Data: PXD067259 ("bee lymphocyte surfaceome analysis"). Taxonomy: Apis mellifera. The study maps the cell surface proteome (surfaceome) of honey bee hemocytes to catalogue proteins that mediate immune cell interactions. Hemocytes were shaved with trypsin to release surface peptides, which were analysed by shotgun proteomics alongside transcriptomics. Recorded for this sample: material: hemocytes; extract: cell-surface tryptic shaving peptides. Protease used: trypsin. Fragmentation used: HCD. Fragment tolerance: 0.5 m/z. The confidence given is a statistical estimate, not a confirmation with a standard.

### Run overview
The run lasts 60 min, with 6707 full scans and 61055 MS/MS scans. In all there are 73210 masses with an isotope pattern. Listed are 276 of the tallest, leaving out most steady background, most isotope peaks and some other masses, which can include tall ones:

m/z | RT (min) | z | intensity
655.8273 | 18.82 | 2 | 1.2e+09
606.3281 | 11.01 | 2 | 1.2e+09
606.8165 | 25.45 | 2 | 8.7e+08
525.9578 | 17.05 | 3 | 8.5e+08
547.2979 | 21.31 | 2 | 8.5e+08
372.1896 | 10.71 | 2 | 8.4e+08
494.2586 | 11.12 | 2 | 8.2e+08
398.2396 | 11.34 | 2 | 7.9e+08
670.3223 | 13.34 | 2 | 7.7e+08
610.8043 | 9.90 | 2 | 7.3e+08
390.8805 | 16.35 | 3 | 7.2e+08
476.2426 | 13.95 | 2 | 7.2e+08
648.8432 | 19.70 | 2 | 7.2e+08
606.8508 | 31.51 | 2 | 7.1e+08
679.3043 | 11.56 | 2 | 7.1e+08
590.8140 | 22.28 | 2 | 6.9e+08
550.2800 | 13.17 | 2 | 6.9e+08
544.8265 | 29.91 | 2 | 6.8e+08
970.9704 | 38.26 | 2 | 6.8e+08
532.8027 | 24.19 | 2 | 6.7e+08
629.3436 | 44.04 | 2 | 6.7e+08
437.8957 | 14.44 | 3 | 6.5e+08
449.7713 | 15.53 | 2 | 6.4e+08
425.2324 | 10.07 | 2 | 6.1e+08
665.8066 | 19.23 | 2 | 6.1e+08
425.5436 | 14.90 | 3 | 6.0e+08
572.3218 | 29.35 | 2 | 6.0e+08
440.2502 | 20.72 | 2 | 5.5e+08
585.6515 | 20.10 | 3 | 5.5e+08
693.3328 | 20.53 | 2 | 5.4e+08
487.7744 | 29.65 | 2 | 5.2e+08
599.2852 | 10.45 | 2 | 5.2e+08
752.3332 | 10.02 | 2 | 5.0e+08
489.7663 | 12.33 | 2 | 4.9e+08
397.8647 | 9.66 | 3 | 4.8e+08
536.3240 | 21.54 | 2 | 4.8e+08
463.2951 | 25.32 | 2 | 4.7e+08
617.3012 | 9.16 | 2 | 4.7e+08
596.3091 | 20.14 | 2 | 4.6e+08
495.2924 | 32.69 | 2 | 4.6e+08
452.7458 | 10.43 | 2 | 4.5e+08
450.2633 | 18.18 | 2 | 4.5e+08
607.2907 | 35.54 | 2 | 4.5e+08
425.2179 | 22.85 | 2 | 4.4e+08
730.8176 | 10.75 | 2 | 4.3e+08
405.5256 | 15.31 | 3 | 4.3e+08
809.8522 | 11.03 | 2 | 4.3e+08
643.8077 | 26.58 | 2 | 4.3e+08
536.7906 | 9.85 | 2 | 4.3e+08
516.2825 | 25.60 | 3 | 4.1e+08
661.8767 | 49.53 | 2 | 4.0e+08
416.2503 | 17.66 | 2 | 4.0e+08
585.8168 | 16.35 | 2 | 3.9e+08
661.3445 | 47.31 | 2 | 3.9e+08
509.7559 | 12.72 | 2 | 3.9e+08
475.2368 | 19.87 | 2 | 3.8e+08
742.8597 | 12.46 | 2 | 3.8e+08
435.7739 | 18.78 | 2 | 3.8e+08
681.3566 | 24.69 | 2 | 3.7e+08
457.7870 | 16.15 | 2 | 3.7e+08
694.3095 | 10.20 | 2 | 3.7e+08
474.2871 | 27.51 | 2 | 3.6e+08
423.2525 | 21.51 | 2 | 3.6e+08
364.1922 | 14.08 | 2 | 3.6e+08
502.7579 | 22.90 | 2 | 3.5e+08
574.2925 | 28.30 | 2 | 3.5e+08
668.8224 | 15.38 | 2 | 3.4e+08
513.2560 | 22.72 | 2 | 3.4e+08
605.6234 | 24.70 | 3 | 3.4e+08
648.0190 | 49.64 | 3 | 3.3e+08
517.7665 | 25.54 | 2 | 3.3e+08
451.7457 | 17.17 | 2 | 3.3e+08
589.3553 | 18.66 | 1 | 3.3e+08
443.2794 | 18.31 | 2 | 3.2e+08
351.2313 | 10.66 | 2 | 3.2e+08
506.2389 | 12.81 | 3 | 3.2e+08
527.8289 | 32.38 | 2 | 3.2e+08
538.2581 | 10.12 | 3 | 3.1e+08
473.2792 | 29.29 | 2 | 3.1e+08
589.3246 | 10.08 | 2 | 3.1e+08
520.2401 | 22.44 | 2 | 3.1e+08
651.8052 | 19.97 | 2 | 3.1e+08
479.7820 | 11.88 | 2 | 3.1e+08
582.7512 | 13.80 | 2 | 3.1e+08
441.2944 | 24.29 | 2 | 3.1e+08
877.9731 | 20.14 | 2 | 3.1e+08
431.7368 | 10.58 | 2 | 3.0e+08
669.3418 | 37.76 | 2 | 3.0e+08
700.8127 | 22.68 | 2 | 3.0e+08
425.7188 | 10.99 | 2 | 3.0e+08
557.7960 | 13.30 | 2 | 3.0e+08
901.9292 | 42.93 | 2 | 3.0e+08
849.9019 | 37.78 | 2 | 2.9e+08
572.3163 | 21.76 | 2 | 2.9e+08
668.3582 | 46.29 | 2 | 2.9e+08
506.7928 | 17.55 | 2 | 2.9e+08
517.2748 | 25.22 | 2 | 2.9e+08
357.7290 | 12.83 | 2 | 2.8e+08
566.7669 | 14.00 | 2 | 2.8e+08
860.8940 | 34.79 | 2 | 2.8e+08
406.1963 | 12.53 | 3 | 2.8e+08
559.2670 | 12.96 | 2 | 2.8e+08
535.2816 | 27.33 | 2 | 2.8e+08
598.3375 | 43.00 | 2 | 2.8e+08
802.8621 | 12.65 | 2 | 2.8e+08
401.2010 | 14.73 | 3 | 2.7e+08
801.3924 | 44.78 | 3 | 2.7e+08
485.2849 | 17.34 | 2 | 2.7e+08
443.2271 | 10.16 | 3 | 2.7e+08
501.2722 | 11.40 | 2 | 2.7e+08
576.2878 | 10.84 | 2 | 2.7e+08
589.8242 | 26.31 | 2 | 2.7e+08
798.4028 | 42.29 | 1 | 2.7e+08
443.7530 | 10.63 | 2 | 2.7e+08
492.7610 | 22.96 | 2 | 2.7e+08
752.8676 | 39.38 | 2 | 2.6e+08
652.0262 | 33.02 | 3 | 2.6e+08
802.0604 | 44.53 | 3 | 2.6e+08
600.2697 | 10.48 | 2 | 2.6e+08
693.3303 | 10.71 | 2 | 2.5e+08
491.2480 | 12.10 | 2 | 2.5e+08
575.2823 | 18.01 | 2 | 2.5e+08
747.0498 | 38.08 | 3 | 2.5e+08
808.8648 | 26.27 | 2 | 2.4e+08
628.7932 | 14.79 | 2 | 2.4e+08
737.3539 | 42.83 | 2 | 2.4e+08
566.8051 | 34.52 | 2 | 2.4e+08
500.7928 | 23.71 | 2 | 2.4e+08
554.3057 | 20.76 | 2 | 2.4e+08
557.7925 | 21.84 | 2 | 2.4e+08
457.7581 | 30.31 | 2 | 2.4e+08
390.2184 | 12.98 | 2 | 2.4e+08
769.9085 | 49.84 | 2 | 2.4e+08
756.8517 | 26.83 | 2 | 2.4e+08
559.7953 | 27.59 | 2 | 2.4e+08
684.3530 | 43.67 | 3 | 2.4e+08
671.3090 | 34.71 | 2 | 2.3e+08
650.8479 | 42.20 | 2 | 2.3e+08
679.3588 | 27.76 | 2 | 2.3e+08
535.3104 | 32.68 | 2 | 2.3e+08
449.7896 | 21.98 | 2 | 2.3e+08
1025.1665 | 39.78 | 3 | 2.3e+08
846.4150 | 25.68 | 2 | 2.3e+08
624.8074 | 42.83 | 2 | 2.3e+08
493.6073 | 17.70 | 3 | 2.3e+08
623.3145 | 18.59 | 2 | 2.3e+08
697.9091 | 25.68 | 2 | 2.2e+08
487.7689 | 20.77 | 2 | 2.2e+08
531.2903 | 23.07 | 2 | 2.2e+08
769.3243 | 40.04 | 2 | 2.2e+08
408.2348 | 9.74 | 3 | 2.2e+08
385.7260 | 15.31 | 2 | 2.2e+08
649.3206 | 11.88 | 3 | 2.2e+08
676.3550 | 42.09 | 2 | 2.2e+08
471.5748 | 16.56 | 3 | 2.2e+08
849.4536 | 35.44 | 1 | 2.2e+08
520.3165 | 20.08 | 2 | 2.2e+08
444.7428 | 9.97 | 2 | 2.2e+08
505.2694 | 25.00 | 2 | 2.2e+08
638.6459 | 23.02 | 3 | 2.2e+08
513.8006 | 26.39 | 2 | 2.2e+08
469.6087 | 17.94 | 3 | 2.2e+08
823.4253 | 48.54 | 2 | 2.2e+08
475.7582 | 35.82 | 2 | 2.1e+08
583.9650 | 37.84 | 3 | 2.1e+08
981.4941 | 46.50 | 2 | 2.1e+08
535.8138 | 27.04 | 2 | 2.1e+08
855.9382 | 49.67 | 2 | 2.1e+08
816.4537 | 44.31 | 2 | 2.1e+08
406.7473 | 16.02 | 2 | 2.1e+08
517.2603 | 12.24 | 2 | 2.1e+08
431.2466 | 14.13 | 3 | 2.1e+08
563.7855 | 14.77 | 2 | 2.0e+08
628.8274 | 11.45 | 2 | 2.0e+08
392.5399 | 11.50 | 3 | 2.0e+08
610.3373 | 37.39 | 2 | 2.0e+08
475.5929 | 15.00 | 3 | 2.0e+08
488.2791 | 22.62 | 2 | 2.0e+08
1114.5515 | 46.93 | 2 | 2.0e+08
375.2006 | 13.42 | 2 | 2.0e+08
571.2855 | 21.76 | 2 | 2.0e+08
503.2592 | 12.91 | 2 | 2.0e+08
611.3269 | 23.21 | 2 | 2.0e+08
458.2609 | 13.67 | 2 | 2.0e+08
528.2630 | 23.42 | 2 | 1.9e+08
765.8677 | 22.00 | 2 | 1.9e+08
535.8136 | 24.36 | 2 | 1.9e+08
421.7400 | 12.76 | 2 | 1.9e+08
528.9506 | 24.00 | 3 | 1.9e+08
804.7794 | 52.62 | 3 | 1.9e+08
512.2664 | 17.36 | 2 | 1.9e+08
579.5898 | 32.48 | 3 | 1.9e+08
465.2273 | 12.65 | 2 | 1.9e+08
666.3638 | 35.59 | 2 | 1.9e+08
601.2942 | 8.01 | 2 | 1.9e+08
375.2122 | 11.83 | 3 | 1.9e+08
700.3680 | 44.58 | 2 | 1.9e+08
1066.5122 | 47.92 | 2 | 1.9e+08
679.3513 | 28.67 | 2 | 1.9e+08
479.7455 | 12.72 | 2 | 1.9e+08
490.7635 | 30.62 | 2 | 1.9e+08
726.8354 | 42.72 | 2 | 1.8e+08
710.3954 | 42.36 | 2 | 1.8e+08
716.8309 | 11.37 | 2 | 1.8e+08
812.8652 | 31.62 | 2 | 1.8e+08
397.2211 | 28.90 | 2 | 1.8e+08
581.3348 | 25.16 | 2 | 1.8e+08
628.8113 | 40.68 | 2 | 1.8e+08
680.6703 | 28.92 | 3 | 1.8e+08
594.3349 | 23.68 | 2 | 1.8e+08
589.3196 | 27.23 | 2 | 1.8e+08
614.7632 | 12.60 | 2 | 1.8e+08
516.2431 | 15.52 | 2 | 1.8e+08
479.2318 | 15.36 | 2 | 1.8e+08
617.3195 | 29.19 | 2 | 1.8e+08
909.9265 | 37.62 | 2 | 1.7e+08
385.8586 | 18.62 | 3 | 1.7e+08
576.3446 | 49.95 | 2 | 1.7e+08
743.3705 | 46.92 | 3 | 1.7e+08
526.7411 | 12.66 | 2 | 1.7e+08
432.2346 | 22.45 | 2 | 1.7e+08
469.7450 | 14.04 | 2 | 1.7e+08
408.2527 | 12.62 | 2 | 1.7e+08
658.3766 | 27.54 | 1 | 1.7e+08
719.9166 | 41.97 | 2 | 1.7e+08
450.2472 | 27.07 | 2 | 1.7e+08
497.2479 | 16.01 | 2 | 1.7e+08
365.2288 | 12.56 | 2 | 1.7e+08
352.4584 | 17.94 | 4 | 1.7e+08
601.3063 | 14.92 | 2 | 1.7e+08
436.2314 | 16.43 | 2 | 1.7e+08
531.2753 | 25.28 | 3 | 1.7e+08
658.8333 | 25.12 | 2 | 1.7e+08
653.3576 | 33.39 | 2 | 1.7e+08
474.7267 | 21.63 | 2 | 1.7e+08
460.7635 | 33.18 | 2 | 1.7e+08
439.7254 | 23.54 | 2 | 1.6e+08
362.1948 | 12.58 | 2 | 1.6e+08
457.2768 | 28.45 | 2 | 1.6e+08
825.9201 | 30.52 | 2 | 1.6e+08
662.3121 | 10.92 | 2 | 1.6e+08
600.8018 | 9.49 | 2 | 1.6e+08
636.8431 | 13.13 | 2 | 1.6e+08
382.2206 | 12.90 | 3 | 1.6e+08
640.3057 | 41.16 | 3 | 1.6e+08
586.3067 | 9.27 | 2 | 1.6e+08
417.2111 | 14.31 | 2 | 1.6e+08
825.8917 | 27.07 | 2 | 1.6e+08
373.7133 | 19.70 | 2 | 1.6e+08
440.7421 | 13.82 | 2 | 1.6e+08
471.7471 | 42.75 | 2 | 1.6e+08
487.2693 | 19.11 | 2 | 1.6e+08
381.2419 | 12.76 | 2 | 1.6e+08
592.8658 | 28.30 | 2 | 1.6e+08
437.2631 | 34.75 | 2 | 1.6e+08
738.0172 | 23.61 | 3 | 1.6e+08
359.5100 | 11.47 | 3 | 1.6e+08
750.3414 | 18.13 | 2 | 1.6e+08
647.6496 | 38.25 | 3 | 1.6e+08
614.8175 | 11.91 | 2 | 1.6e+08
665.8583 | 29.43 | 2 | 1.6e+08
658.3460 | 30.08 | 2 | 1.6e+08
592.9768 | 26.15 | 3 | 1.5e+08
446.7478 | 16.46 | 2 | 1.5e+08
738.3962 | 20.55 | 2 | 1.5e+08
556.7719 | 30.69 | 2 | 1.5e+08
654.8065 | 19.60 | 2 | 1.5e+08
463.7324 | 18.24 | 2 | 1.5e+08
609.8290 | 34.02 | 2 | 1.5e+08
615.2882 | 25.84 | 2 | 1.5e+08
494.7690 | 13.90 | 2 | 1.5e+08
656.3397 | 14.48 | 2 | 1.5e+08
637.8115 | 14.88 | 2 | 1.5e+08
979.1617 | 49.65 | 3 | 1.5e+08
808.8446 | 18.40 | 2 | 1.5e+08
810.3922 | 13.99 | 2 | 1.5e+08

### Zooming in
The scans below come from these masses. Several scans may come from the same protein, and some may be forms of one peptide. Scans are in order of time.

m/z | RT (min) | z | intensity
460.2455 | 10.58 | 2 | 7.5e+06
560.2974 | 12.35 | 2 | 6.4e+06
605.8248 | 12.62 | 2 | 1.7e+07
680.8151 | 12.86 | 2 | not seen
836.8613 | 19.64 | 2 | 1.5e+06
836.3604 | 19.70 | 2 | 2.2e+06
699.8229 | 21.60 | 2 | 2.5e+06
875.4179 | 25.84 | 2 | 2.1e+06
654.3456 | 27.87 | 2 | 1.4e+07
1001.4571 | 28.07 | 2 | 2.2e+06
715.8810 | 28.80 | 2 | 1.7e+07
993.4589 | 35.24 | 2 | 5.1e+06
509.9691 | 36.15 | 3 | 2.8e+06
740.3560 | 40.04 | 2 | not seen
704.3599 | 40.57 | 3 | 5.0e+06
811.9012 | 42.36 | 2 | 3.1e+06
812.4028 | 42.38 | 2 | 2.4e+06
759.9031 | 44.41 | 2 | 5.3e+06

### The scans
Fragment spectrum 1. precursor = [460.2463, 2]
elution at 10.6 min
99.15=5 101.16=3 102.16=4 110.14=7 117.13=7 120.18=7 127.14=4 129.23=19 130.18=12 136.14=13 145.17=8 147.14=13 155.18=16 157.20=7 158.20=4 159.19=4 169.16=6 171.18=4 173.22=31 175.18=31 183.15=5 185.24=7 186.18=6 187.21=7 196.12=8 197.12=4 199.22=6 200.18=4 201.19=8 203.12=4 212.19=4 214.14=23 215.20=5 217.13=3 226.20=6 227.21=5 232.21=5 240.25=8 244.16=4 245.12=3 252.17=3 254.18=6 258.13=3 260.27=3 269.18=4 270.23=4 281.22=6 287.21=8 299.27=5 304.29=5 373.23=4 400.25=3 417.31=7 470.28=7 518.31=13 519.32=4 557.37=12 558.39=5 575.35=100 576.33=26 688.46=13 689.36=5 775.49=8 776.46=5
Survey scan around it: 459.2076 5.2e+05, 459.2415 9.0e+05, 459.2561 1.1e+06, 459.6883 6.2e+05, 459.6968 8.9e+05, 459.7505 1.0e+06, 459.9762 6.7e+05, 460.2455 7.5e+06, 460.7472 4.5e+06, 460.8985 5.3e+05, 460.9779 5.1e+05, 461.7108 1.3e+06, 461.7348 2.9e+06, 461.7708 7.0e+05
Fragment annotation:
175.18  y1 +R
304.29  y2 +E
417.31  y3 +I
518.31  y4 +T
575.35  y5 +G
688.46  y6 +I
775.49  y7 +S
145.17  b2 +GS
232.21  b3 +S
157.20  y1-H2O
287.21  y2-NH3
400.25  y3-NH3
557.37  y5-H2O
127.14  b2-H2O
214.14  b3-H2O
117.13  a2
519.32  y4 isotope
576.33  y5 isotope
689.36  y6 isotope
776.46  y7 isotope
Suggested sequence: GSSIGTIER
How sure: very strong

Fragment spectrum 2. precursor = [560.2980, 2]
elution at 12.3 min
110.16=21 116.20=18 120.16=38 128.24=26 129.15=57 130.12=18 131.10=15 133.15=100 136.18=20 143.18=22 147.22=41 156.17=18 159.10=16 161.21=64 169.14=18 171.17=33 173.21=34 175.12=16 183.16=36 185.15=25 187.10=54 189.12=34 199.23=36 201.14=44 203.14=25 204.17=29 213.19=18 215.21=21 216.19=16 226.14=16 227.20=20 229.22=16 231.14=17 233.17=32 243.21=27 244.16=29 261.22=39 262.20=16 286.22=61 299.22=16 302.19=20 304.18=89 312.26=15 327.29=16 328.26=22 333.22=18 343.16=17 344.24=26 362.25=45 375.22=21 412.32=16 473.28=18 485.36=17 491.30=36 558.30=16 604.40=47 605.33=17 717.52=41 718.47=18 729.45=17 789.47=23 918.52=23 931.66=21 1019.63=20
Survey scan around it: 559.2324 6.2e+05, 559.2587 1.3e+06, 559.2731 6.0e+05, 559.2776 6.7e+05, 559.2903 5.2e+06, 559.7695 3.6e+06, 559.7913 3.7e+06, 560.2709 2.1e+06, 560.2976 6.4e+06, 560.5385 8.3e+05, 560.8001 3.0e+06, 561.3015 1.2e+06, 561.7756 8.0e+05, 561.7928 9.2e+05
Fragment annotation:
147.22  y1 +K
261.22  y2 +N
362.25  y3 +T
491.30  y4 +E
604.40  y5 +I
717.52  y6 +I
931.66  y8 +DV
189.12  b2 +TS
304.18  b3 +D
129.15  y1-H2O
243.21  y2-H2O
244.16  y2-NH3
344.24  y3-H2O
473.28  y4-H2O
171.17  b2-H2O
286.22  b3-H2O
161.21  a2
375.22  a4
605.33  y5 isotope
718.47  y6 isotope
Suggested sequence: TSDVIIETNK
How sure: very strong

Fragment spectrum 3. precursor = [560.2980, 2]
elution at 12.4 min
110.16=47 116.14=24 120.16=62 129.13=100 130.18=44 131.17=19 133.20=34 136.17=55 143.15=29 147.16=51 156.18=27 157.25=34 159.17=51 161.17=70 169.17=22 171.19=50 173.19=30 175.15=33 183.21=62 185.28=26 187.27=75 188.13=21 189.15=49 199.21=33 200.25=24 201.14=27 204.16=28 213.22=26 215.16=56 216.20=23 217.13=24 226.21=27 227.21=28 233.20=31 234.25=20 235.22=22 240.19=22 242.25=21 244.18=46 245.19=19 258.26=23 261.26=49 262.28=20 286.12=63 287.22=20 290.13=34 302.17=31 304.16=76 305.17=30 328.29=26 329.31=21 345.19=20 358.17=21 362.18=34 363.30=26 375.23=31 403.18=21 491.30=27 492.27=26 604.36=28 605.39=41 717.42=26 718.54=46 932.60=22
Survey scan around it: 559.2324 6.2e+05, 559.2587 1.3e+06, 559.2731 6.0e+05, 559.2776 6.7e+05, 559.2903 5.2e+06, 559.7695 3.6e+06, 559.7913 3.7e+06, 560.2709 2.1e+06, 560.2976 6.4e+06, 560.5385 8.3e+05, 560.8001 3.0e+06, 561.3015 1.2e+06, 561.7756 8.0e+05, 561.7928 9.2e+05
The same precursor as scan 2 and at about the same time. Recurring here: scan 2's b2, b3, y1, y2, y3, y4, y5 and y6.
Fragment annotation:
147.16  y1 +K
261.26  y2 +N
362.18  y3 +T
491.30  y4 +E
604.36  y5 +I
717.42  y6 +I
189.15  b2 +TS
304.16  b3 +D
403.18  b4 +V
129.13  y1-H2O
345.19  y3-NH3
171.19  b2-H2O
286.12  b3-H2O
161.17  a2
375.23  a4
Suggested sequence: TSDVIIETNK
How sure: very strong

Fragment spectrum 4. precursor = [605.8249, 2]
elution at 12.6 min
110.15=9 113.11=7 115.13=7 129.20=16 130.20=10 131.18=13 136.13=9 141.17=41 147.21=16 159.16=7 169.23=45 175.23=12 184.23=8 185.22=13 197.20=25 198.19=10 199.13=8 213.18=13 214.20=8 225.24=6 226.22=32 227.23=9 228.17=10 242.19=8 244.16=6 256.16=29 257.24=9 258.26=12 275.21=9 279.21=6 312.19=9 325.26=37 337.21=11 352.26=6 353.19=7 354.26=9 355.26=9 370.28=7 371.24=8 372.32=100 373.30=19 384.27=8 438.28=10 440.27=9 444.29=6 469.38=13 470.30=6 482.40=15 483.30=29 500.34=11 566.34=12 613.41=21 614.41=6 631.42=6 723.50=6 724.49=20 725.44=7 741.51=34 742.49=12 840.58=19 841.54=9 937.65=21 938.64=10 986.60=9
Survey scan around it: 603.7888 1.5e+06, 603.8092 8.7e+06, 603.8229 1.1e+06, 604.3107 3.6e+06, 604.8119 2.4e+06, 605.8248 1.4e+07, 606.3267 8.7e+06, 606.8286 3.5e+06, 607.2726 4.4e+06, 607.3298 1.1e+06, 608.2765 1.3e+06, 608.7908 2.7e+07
Fragment annotation:
147.21  y1 +K
275.21  y2 +Q
372.32  y3 +P
500.34  y4 +Q
613.41  y5 +I
741.51  y6 +Q
840.58  y7 +V
937.65  y8 +P
469.38  y8^2
159.16  b2 +GT
371.24  b4 +DP
470.30  b5 +V
129.20  y1-H2O
258.26  y2-NH3
354.26  y3-H2O
482.40  y4-H2O
483.30  y4-NH3
723.50  y6-H2O
724.49  y6-NH3
141.17  b2-H2O
256.16  b3-H2O
353.19  b4-H2O
131.18  a2
373.30  y3 isotope
614.41  y5 isotope
725.44  y6-NH3 isotope
742.49  y6 isotope
841.54  y7 isotope
938.64  y8 isotope
Suggested sequence: GTDPVQIQPQK
How sure: very strong

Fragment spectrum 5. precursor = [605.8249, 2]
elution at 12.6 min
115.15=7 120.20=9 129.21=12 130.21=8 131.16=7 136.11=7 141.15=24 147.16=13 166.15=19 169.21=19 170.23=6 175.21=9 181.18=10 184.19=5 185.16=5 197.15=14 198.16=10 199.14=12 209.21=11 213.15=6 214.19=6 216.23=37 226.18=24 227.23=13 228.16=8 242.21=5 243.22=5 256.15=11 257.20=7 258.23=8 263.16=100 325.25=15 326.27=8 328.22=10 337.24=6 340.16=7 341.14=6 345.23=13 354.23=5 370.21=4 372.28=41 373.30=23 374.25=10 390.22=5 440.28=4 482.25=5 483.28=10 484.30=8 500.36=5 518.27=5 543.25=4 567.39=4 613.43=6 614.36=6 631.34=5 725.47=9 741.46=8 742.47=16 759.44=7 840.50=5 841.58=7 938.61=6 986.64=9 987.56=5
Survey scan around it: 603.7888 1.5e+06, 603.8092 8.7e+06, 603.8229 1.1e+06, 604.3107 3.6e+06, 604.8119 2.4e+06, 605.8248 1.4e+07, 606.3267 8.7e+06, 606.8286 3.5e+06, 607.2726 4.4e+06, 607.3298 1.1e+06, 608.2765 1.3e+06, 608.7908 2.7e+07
The same precursor as scan 4 and at about the same time. The peaks in common include scan 4's y1, y3, y4, y5, y6 and y7.
Fragment annotation:
147.16  y1 +K
372.28  y3 +PQ
500.36  y4 +Q
613.43  y5 +I
741.46  y6 +Q
840.50  y7 +V
258.23  y2-NH3
354.23  y3-H2O
482.25  y4-H2O
483.28  y4-NH3
141.15  b2-H2O
256.15  b3-H2O
Suggested sequence: GTDPVQIQPQK
How sure: very strong

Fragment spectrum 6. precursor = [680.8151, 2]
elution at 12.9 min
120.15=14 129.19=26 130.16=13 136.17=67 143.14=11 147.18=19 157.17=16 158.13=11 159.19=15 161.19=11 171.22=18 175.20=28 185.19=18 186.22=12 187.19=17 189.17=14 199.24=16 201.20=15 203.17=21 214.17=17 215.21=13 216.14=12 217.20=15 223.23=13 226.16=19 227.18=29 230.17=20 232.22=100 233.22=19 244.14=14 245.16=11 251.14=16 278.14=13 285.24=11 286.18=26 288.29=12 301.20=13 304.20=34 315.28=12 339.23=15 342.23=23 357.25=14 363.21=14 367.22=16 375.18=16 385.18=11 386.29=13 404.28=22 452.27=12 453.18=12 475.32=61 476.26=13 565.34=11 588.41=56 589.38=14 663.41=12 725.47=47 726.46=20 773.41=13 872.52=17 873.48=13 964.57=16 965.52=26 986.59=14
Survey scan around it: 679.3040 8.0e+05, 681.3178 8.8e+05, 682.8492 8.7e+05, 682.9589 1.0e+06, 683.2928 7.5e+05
Fragment annotation:
175.20  y1 +R
232.22  y2 +G
404.28  y4 +GD
475.32  y5 +A
588.41  y6 +I
725.47  y7 +H
872.52  y8 +F
986.59  y9 +N
189.17  b2 +ST
304.20  b3 +D
375.18  b4 +A
773.41  b7 +NFH
157.17  y1-H2O
214.17  y2-H2O
386.29  y4-H2O
171.22  b2-H2O
286.18  b3-H2O
357.25  b4-H2O
161.19  a2
120.15  immonium F
476.26  y5 isotope
589.38  y6 isotope
726.46  y7 isotope
Suggested sequence: STDANFHIAGDGR
How sure: very strong

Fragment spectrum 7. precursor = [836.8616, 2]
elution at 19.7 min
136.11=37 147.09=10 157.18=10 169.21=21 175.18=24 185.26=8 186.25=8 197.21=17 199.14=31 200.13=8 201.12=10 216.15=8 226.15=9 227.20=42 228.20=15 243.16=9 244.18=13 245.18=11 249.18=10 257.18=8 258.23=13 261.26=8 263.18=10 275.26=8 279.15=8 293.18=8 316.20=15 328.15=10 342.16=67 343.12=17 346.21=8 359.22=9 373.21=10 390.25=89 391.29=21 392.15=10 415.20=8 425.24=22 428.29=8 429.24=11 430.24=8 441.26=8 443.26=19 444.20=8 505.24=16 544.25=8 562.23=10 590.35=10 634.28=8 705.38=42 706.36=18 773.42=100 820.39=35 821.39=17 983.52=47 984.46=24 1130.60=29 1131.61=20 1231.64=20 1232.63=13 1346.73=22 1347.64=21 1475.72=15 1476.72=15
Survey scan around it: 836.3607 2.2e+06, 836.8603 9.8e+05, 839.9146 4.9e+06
Fragment annotation:
175.18  y1 +R
390.25  y4 +GSA
505.24  y5 +D
634.28  y6 +E
705.38  y7 +A
820.39  y8 +D
983.52  y9 +Y
1130.60  y10 +F
1231.64  y11 +T
1346.73  y12 +D
1475.72  y13 +E
197.21  b2 +VP
441.26  b4 +ED
157.18  y1-H2O
316.20  y3-NH3
373.21  y4-NH3
169.21  a2
136.11  immonium Y
391.29  y4 isotope
706.36  y7 isotope
821.39  y8 isotope
984.46  y9 isotope
1131.61  y10 isotope
1232.63  y11 isotope
1347.64  y12 isotope
1476.72  y13 isotope
Suggested sequence: VPEDTFYDAEDGSAR with an M+1 precursor
How sure: very strong

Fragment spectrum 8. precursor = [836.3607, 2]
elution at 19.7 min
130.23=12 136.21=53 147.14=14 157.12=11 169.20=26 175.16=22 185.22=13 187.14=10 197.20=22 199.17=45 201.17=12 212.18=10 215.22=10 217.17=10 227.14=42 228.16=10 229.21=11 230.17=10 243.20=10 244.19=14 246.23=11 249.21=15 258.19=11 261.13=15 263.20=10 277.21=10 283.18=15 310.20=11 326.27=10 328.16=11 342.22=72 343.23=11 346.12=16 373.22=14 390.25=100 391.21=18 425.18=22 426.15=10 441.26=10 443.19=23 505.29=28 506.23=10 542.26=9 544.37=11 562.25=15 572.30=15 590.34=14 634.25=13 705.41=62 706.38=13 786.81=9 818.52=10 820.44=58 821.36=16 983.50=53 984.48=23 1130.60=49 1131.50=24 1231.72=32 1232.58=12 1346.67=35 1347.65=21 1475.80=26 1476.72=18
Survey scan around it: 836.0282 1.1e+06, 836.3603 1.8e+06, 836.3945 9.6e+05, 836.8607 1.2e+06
Fragment annotation:
175.16  y1 +R
246.23  y2 +A
390.25  y4 +GS
505.29  y5 +D
634.25  y6 +E
705.41  y7 +A
820.44  y8 +D
983.50  y9 +Y
1130.60  y10 +F
1231.72  y11 +T
1346.67  y12 +D
1475.80  y13 +E
786.81  y14^2 +P
197.20  b2 +VP
326.27  b3 +E
441.26  b4 +D
542.26  b5 +T
157.12  y1-H2O
229.21  y2-NH3
373.22  y4-NH3
169.20  a2
136.21  immonium Y
391.21  y4 isotope
506.23  y5 isotope
706.38  y7 isotope
821.36  y8 isotope
984.48  y9 isotope
1131.50  y10 isotope
1232.58  y11 isotope
1347.65  y12 isotope
1476.72  y13 isotope
Suggested sequence: VPEDTFYDAEDGSAR
How sure: very strong

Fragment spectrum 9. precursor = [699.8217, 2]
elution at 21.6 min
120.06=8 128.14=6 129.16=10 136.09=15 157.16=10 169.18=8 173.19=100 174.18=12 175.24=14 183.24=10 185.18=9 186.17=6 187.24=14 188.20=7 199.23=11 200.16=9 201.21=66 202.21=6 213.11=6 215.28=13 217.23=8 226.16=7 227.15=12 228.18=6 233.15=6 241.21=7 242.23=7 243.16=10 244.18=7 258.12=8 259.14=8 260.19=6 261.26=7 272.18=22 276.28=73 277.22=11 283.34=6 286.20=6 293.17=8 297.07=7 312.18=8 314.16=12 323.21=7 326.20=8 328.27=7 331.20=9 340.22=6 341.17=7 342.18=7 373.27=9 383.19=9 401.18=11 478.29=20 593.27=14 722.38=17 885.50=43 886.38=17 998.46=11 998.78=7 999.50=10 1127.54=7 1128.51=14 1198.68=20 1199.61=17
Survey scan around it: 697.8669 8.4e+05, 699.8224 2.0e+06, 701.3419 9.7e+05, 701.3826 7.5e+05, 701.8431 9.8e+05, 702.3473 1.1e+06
Fragment annotation:
175.24  y1 +R
276.28  y2 +T
478.29  y4 +SD
593.27  y5 +D
722.38  y6 +E
885.50  y7 +Y
998.46  y8 +L
1127.54  y9 +E
1198.68  y10 +A
201.21  b2 +SI
272.18  b3 +A
401.18  b4 +E
157.16  y1-H2O
259.14  y2-NH3
183.24  b2-H2O
383.19  b4-H2O
173.19  a2
373.27  a4 or y3-H2O
136.09  immonium Y
886.38  y7 isotope
1199.61  y10 isotope
Suggested sequence: SIAELYEDSDTR
How sure: very strong

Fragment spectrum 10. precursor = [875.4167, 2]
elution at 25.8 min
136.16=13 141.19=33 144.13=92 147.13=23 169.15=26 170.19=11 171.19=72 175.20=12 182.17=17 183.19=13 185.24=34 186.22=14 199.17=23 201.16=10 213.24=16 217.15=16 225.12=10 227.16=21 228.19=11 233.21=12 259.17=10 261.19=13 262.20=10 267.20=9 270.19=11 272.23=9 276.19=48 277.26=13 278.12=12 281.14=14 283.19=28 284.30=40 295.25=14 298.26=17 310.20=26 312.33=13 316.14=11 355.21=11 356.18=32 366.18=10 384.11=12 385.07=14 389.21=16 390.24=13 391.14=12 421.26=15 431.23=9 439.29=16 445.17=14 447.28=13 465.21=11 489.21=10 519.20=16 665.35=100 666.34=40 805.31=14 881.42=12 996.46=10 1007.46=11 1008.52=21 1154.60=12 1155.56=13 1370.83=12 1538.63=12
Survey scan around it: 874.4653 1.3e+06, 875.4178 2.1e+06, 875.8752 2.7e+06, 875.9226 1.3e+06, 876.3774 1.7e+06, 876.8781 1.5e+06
Fragment annotation:
175.20  y1 +R
276.19  y2 +T
805.31  y7
1007.46  y9 +SD
1154.60  y10 +F
213.24  b2 +VI
310.20  b3 +P
259.17  y2-NH3
431.23  y4-NH3
1155.56  b11-H2O
185.24  a2
Suggested sequence: VIPANTFSDVEEGDTR
How sure: strong

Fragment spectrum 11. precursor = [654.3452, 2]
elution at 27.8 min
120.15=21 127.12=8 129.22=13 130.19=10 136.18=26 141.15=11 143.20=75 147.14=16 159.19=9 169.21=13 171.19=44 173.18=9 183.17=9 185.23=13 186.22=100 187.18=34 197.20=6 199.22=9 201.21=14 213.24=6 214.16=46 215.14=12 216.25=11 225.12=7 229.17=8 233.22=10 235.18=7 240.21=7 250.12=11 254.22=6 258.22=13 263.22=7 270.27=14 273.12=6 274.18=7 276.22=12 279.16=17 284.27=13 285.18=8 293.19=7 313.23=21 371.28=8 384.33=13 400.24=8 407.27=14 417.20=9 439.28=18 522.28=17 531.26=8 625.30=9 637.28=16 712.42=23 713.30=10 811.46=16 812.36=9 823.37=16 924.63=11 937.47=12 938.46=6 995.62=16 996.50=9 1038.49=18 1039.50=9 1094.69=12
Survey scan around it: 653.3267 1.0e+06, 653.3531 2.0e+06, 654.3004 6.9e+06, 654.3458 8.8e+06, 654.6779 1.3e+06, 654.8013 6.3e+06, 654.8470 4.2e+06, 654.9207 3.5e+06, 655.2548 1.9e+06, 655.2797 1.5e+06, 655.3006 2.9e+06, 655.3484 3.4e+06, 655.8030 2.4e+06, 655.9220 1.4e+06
Fragment annotation:
147.14  y1 +K
276.22  y2 +E
439.28  y3 +Y
625.30  y5 +GE
712.42  y6 +S
811.46  y7 +V
924.63  y8 +L
995.62  y9 +A
1094.69  y10 +V
214.16  b2 +NV
313.23  b3 +V
384.33  b4 +A
129.22  y1-H2O
258.22  y2-H2O
197.20  b2-NH3
186.22  a2
136.18  immonium Y
713.30  y6 isotope
812.36  y7 isotope
996.50  y9 isotope
Suggested sequence: NVVALVSGEYEK
How sure: very strong

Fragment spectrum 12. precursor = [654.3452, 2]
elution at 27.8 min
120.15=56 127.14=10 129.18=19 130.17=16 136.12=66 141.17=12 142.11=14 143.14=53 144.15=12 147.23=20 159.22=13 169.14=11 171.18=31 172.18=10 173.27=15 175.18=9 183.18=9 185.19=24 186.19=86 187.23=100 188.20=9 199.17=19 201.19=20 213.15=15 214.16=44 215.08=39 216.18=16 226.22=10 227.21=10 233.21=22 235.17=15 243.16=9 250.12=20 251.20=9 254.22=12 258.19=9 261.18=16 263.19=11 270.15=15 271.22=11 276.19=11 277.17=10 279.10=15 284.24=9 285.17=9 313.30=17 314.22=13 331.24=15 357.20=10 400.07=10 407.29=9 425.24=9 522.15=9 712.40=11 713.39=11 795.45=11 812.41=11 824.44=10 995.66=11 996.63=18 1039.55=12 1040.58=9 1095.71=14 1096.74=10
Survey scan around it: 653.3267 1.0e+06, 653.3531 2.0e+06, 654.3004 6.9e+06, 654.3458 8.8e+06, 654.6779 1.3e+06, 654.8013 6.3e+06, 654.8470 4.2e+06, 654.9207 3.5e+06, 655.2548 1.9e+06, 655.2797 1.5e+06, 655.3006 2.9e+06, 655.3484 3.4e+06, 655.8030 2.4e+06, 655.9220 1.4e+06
The same precursor as scan 11 and at about the same time. Shared peaks include scan 11's b2, b3, y1, y2, y6 and y9.
Fragment annotation:
147.23  y1 +K
276.19  y2 +E
712.40  y6
995.66  y9 +ALV
214.16  b2 +NV
313.30  b3 +V
129.18  y1-H2O
258.19  y2-H2O
186.19  a2
285.17  a3
136.12  immonium Y
Suggested sequence: NVVALVSGEYEK
How sure: strong

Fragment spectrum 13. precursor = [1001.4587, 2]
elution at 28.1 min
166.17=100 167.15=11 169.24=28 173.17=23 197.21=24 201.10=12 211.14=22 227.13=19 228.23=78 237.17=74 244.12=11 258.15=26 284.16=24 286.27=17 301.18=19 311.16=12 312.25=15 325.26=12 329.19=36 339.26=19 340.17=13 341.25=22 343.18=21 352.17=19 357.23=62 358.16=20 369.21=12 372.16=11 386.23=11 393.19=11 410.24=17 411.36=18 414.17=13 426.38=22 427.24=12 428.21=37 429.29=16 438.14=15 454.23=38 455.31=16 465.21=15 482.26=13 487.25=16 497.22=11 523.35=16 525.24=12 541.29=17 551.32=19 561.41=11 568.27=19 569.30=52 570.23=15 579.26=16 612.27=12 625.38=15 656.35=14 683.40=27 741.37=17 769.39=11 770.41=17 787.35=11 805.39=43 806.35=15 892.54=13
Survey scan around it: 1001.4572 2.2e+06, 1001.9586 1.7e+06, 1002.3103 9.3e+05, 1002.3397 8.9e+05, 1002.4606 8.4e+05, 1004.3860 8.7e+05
Fragment annotation:
166.17  y1 +M(+15.99)
237.17  y2 +A
352.17  y3 +D
465.21  y4 +L
579.26  y6 +GG
805.39  y8 +PE
892.54  y9 +S
228.23  b2 +VQ
357.23  b3 +E
428.21  b4 +A
525.24  b5 +P
787.35  y8-H2O
211.14  b2-NH3
339.26  b3-H2O
410.24  b4-H2O
329.19  a3
683.40  a7
358.16  b3 isotope
806.35  y8 isotope
Suggested sequence: VQEAPVSGNLDSPEGGLDAM(+15.99)
How sure: very strong

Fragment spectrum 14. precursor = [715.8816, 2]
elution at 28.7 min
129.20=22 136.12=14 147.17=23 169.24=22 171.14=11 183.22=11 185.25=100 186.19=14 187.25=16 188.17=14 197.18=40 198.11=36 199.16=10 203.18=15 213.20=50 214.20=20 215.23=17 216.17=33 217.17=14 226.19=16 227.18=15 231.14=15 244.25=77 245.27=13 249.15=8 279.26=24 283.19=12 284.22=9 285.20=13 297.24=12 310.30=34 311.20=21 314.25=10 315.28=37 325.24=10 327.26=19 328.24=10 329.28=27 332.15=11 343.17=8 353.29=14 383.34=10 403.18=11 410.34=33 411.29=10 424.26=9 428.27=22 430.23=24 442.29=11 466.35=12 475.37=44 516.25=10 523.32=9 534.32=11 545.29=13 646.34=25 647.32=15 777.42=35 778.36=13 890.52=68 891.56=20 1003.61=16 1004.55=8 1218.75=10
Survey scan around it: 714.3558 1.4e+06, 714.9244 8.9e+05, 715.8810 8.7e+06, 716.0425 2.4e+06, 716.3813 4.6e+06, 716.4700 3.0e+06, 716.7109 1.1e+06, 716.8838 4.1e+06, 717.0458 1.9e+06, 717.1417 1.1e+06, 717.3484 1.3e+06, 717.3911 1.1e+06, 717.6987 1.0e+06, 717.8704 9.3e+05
Fragment annotation:
147.17  y1 +K
244.25  y2 +P
315.28  y3 +A
430.23  y4 +D
545.29  y5 +D
646.34  y6 +T
777.42  y7 +M
890.52  y8 +I
1003.61  y9 +I
1218.75  y11 +NT
213.20  b2 +LV
327.26  b3 +N
428.27  b4 +T
129.20  y1-H2O
226.19  y2-H2O
297.24  y3-H2O
310.30  b3-NH3
410.34  b4-H2O
523.32  b5-H2O
185.25  a2
778.36  y7 isotope
891.56  y8 isotope
1004.55  y9 isotope
Suggested sequence: LVNTIIMTDDAPK
How sure: very strong

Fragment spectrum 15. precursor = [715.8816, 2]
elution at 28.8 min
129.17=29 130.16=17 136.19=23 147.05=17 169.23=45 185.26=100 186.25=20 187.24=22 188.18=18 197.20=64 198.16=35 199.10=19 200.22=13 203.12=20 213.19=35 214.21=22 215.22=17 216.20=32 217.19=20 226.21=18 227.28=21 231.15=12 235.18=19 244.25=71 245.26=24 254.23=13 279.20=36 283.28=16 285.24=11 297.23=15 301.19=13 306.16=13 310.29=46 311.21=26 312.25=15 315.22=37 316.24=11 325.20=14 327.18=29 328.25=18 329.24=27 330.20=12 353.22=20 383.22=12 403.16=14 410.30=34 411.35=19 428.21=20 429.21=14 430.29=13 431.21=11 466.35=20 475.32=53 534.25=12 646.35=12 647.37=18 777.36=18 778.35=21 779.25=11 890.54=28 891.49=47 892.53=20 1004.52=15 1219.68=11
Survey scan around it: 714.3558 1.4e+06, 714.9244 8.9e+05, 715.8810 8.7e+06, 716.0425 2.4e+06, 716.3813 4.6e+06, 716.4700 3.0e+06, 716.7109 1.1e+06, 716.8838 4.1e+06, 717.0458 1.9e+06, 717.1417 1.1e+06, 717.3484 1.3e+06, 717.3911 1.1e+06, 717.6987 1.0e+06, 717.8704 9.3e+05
The same precursor as scan 14 and at about the same time. Recurring here: that scan's b4, y1, y2, y3, y4, y6, y7 and y8.
Fragment annotation:
147.05  y1 +K
244.25  y2 +P
315.22  y3 +A
430.29  y4 +D
646.35  y6 +TD
777.36  y7 +M
890.54  y8 +I
213.19  b2 +LV
327.18  b3 +N
428.21  b4 +T
129.17  y1-H2O
226.21  y2-H2O
297.23  y3-H2O
310.29  b3-NH3
410.30  b4-H2O
185.26  a2
Suggested sequence: LVNTIIMTDDAPK
How sure: very strong

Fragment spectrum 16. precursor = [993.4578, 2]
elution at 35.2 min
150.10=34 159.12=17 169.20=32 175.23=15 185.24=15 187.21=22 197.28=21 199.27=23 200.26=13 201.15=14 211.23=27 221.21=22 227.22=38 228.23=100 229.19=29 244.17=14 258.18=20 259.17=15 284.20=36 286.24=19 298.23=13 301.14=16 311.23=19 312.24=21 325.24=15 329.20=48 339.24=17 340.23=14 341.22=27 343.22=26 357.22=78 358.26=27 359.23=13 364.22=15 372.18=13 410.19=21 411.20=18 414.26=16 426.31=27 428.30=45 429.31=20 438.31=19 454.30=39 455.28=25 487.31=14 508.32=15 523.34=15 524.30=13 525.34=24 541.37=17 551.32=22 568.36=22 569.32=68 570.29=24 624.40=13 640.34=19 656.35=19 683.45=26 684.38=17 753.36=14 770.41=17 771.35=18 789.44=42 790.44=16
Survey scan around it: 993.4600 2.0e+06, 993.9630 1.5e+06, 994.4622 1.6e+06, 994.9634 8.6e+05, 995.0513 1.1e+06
Against scan 13, the neutral mass is about 16.00 Da lighter. Recurring here: that scan's b2, b3, b4 and b5. Shifted by that mass: scan 13's y1 to 150.10, y2 to 221.21, y8 to 789.44.
Fragment annotation:
150.10  y1 +M
221.21  y2 +A
789.44  y8
228.23  b2 +VQ
357.22  b3 +E
428.30  b4 +A
525.34  b5 +P
624.40  b6 +V
211.23  b2-NH3
339.24  b3-H2O
410.19  b4-H2O
508.32  b5-NH3
329.20  a3
683.45  a7
358.26  b3 isotope
790.44  y8 isotope
Suggested sequence: VQEAPVSGNLDSPEGGLDAM
How sure: strong

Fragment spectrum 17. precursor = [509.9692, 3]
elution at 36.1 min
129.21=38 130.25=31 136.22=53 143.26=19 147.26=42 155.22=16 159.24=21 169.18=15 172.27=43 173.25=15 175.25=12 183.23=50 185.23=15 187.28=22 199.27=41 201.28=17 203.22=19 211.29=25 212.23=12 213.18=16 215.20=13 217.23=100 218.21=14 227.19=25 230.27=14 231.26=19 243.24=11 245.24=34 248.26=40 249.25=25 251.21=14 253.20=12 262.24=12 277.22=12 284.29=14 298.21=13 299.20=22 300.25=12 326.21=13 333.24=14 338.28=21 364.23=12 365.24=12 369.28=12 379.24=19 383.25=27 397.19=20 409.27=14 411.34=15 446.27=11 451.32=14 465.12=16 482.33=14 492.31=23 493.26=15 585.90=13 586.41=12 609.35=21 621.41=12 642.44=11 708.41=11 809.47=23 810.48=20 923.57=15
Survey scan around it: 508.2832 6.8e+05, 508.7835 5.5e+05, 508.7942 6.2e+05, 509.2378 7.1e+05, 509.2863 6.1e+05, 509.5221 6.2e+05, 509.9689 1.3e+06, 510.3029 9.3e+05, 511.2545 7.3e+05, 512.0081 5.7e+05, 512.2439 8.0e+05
Fragment annotation:
147.26  y1 +K
248.26  y2 +T
465.12  y8^2
585.90  y10^2 +LE
642.44  y11^2 +I
245.24  b2 +ML
129.21  y1-H2O
230.27  y2-H2O
227.19  b2-H2O
217.23  a2
Suggested sequence: MLILENRPLSLTK
How sure: strong

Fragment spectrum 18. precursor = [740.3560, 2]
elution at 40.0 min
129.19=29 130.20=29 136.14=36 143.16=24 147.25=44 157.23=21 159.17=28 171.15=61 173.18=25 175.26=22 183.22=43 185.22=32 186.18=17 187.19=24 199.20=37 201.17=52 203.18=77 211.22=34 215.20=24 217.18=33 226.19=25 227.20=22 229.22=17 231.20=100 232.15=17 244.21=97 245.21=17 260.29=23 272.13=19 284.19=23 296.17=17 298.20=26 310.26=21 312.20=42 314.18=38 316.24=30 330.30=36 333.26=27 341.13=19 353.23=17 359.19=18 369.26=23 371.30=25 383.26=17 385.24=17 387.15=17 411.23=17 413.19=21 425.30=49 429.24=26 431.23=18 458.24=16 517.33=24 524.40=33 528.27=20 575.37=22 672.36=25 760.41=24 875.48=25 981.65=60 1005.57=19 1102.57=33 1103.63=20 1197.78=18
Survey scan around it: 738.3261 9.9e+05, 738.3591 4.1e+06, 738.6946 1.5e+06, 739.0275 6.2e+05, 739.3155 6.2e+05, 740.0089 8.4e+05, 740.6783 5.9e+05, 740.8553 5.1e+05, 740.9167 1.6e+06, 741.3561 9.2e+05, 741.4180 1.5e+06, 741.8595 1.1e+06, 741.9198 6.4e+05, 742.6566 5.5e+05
Fragment annotation:
147.25  y1 +K
260.29  y2 +L
575.37  y4 +WE
1005.57  y8
1102.57  y9 +P
231.20  b2 +TE
129.19  y1-H2O
371.30  y3-H2O
672.36  y5-H2O
203.18  a2
159.17  immonium W
1103.63  y9 isotope
Suggested sequence: TEFPTDVDWELK
How sure: moderate

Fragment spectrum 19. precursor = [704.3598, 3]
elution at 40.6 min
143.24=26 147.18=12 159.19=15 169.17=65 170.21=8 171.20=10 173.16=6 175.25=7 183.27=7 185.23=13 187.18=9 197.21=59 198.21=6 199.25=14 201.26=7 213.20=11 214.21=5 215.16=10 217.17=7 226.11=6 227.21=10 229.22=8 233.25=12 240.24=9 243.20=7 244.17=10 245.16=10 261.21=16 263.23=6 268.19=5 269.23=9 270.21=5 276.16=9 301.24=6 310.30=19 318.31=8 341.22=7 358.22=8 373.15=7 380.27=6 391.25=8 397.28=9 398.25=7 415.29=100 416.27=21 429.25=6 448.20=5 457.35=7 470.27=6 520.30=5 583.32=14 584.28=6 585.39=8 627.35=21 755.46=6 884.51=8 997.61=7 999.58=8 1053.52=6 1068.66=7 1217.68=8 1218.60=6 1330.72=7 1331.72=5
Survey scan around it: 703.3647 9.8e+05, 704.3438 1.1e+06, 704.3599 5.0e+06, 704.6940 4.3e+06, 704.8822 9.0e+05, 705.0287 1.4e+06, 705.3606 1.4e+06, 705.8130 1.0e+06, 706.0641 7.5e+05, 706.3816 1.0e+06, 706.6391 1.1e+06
Fragment annotation:
147.18  y1 +K
261.21  y2 +N
318.31  y3 +G
415.29  y4 +P
627.35  y6 +PD
884.51  y8 +EK
171.20  b2 +GI
268.19  b3 +P
243.20  y2-H2O
244.17  y2-NH3
301.24  y3-NH3
397.28  y4-H2O
143.24  a2
240.24  a3
999.58  b9 or y9
416.27  y4 isotope
Suggested sequence: GIPVIFQDELDEKPDPGNK
How sure: very strong

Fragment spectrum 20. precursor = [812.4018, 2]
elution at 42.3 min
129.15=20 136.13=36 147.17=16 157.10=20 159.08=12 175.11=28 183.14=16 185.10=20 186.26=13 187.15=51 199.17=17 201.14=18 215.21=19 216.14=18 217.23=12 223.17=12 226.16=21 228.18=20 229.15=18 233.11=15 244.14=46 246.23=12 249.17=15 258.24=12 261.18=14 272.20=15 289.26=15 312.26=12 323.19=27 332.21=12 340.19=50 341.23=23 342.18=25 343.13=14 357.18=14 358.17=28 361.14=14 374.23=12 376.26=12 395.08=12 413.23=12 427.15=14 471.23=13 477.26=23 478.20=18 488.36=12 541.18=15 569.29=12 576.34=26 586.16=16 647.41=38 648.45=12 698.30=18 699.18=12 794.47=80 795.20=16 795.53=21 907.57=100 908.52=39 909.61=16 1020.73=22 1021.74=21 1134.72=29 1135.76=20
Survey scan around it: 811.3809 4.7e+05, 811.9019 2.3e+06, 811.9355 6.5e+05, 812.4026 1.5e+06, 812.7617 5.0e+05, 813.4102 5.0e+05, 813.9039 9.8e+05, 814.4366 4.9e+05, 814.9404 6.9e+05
Fragment annotation:
175.11  y1 +R
289.26  y2 +N
376.26  y3 +S
477.26  y4 +T
576.34  y5 +V
647.41  y6 +A
794.47  y7 +F
907.57  y8 +I
1020.73  y9 +I
1134.72  y10 +N
244.14  b2 +EN
358.17  b3 +N
157.10  y1-H2O
272.20  y2-NH3
226.16  b2-H2O
340.19  b3-H2O
471.23  b4-H2O
586.16  b5-NH3
698.30  b6-H2O
648.45  y6 isotope
908.52  y8 isotope
1135.76  y10 isotope
Suggested sequence: ENNMNIIFAVTSNR with an M+1 precursor
How sure: very strong

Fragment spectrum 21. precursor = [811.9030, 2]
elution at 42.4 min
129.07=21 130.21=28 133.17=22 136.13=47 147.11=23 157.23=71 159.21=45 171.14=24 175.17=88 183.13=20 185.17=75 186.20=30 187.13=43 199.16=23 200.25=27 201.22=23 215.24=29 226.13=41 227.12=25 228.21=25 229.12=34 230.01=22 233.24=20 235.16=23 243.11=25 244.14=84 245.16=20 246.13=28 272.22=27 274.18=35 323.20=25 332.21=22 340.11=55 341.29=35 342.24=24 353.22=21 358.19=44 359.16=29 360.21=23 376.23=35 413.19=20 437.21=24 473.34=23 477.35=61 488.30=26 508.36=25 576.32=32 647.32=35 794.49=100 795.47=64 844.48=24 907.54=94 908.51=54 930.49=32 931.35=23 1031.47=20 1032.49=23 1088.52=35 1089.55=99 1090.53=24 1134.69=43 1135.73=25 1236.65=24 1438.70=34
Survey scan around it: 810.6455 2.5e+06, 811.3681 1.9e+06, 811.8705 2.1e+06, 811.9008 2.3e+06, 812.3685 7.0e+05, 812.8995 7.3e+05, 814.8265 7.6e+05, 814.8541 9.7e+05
Fragment annotation:
175.17  y1 +R
376.23  y3 +SN
477.35  y4 +T
576.32  y5 +V
647.32  y6 +A
794.49  y7 +F
907.54  y8 +I
1134.69  y10 +NI
244.14  b2 +EN
358.19  b3 +N
157.23  y1-H2O
272.22  y2-NH3
226.13  b2-H2O
340.11  b3-H2O
795.47  y7 isotope
908.51  y8 isotope
1135.73  y10 isotope
Suggested sequence: ENNMNIIFAVTSNR
How sure: very strong

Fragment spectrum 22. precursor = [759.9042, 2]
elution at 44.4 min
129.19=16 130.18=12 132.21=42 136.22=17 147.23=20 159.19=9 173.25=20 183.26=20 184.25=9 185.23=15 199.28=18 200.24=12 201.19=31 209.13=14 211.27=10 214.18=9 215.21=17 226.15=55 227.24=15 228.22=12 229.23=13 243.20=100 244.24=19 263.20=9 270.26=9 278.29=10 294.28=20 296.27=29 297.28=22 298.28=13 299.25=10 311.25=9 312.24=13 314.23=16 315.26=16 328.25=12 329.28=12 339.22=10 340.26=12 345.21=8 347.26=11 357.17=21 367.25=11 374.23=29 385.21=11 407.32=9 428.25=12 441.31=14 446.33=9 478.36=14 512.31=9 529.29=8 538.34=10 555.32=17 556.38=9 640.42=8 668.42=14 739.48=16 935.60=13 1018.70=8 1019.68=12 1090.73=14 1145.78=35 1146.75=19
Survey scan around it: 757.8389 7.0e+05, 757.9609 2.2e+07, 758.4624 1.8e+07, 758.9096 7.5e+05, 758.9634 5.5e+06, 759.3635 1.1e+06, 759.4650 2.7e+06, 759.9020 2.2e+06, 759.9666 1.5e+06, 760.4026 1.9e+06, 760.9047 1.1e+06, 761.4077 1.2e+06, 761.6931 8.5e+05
Fragment annotation:
147.23  y1 +K
294.28  y2 +F
407.32  y3 +L
478.36  y4 +A
935.60  y8
1145.78  y10 +PL
243.20  b2 +NQ
374.23  b3 +M
129.19  y1-H2O
226.15  b2-NH3
357.17  b3-NH3
668.42  b6-NH3
215.21  a2
1146.75  y10 isotope
Suggested sequence: NQMPLTENIALFK
How sure: very strong

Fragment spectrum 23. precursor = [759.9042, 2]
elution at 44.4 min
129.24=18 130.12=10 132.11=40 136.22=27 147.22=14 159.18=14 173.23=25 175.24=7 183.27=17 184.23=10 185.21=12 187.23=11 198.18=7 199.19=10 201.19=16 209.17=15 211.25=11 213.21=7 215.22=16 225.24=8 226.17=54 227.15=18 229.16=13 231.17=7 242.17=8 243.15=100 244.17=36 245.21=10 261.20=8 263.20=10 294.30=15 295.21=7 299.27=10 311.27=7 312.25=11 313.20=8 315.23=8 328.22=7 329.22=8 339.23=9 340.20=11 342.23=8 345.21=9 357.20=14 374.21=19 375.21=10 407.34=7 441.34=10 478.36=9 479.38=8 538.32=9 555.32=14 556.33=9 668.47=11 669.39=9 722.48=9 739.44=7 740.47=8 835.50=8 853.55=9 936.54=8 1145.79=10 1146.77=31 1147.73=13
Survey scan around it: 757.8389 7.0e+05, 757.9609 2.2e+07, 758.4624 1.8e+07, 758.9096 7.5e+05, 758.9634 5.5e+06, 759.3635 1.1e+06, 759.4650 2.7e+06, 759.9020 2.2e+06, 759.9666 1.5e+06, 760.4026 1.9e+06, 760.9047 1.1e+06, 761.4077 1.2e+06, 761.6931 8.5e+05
Same precursor as scan 22 and at about the same time. Recurring here: scan 22's b2, b3, y1, y2, y3, y4 and y10.
Fragment annotation:
147.22  y1 +K
294.30  y2 +F
407.34  y3 +L
478.36  y4 +A
1145.79  y10
243.15  b2 +NQ
374.21  b3 +M
129.24  y1-H2O
225.24  b2-H2O
226.17  b2-NH3
357.20  b3-NH3
668.47  b6-NH3
215.22  a2
Suggested sequence: NQMPLTENIALFK
How sure: very strong

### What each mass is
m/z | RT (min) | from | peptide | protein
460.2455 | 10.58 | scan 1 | GSSIGTIER | Integrin beta (A0A7M7M1H3)
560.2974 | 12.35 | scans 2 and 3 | TSDVIIETNK | Integrin beta (A0A7M7M1H3)
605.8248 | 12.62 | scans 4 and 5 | GTDPVQIQPQK | Integrin beta (A0A7M7M1H3)
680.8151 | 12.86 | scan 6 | STDANFHIAGDGR | Integrin beta (A0A7M7M1H3)
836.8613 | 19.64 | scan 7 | VPEDTFYDAEDGSAR with an M+1 precursor | Dystroglycan 1 (A0A7M7L4E2)
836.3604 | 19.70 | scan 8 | VPEDTFYDAEDGSAR | Dystroglycan 1 (A0A7M7L4E2)
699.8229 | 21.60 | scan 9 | SIAELYEDSDTR | Dystroglycan 1 (A0A7M7L4E2)
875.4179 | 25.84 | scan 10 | VIPANTFSDVEEGDTR | Dystroglycan 1 (A0A7M7L4E2)
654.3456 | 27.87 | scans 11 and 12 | NVVALVSGEYEK | Integrin beta (A0A7M7M1H3)
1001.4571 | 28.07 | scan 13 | VQEAPVSGNLDSPEGGLDAM(+15.99) | Integrin beta (A0A7M7M1H3)
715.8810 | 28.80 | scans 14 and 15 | LVNTIIMTDDAPK | Integrin beta (A0A7M7M1H3)
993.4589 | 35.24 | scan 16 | VQEAPVSGNLDSPEGGLDAM | Integrin beta (A0A7M7M1H3)
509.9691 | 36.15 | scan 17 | MLILENRPLSLTK | Integrin beta (A0A7M7M1H3)
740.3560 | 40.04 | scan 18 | TEFPTDVDWELK (uncertain) | Dystroglycan 1 (A0A7M7L4E2), if the peptide is right
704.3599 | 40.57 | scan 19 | GIPVIFQDELDEKPDPGNK | Dystroglycan 1 (A0A7M7L4E2)
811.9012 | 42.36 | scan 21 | ENNMNIIFAVTSNR | Integrin beta (A0A7M7M1H3)
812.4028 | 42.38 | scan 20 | ENNMNIIFAVTSNR with an M+1 precursor | Integrin beta (A0A7M7M1H3)
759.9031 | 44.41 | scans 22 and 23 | NQMPLTENIALFK | Integrin beta (A0A7M7M1H3)

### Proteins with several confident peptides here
- Scans 1, 2, 3, 4, 5, 6, 11, 12, 13, 14, 15, 16, 17, 20, 21, 22 and 23: 10 peptides of Integrin beta (LOC724950, A0A7M7M1H3). These scans cover residues 78-111, 217-229, 232-251, 274-286, 326-339, 352-360 and 364-388 of its 820 residues.
- Scans 7, 8, 9, 10 and 19: 4 peptides of Dystroglycan 1 (LOC408826, A0A7M7L4E2). These scans cover residues 711-726, 826-837, 953-967 and 1230-1248 of its 1319 residues. Scan 18 may belong here too.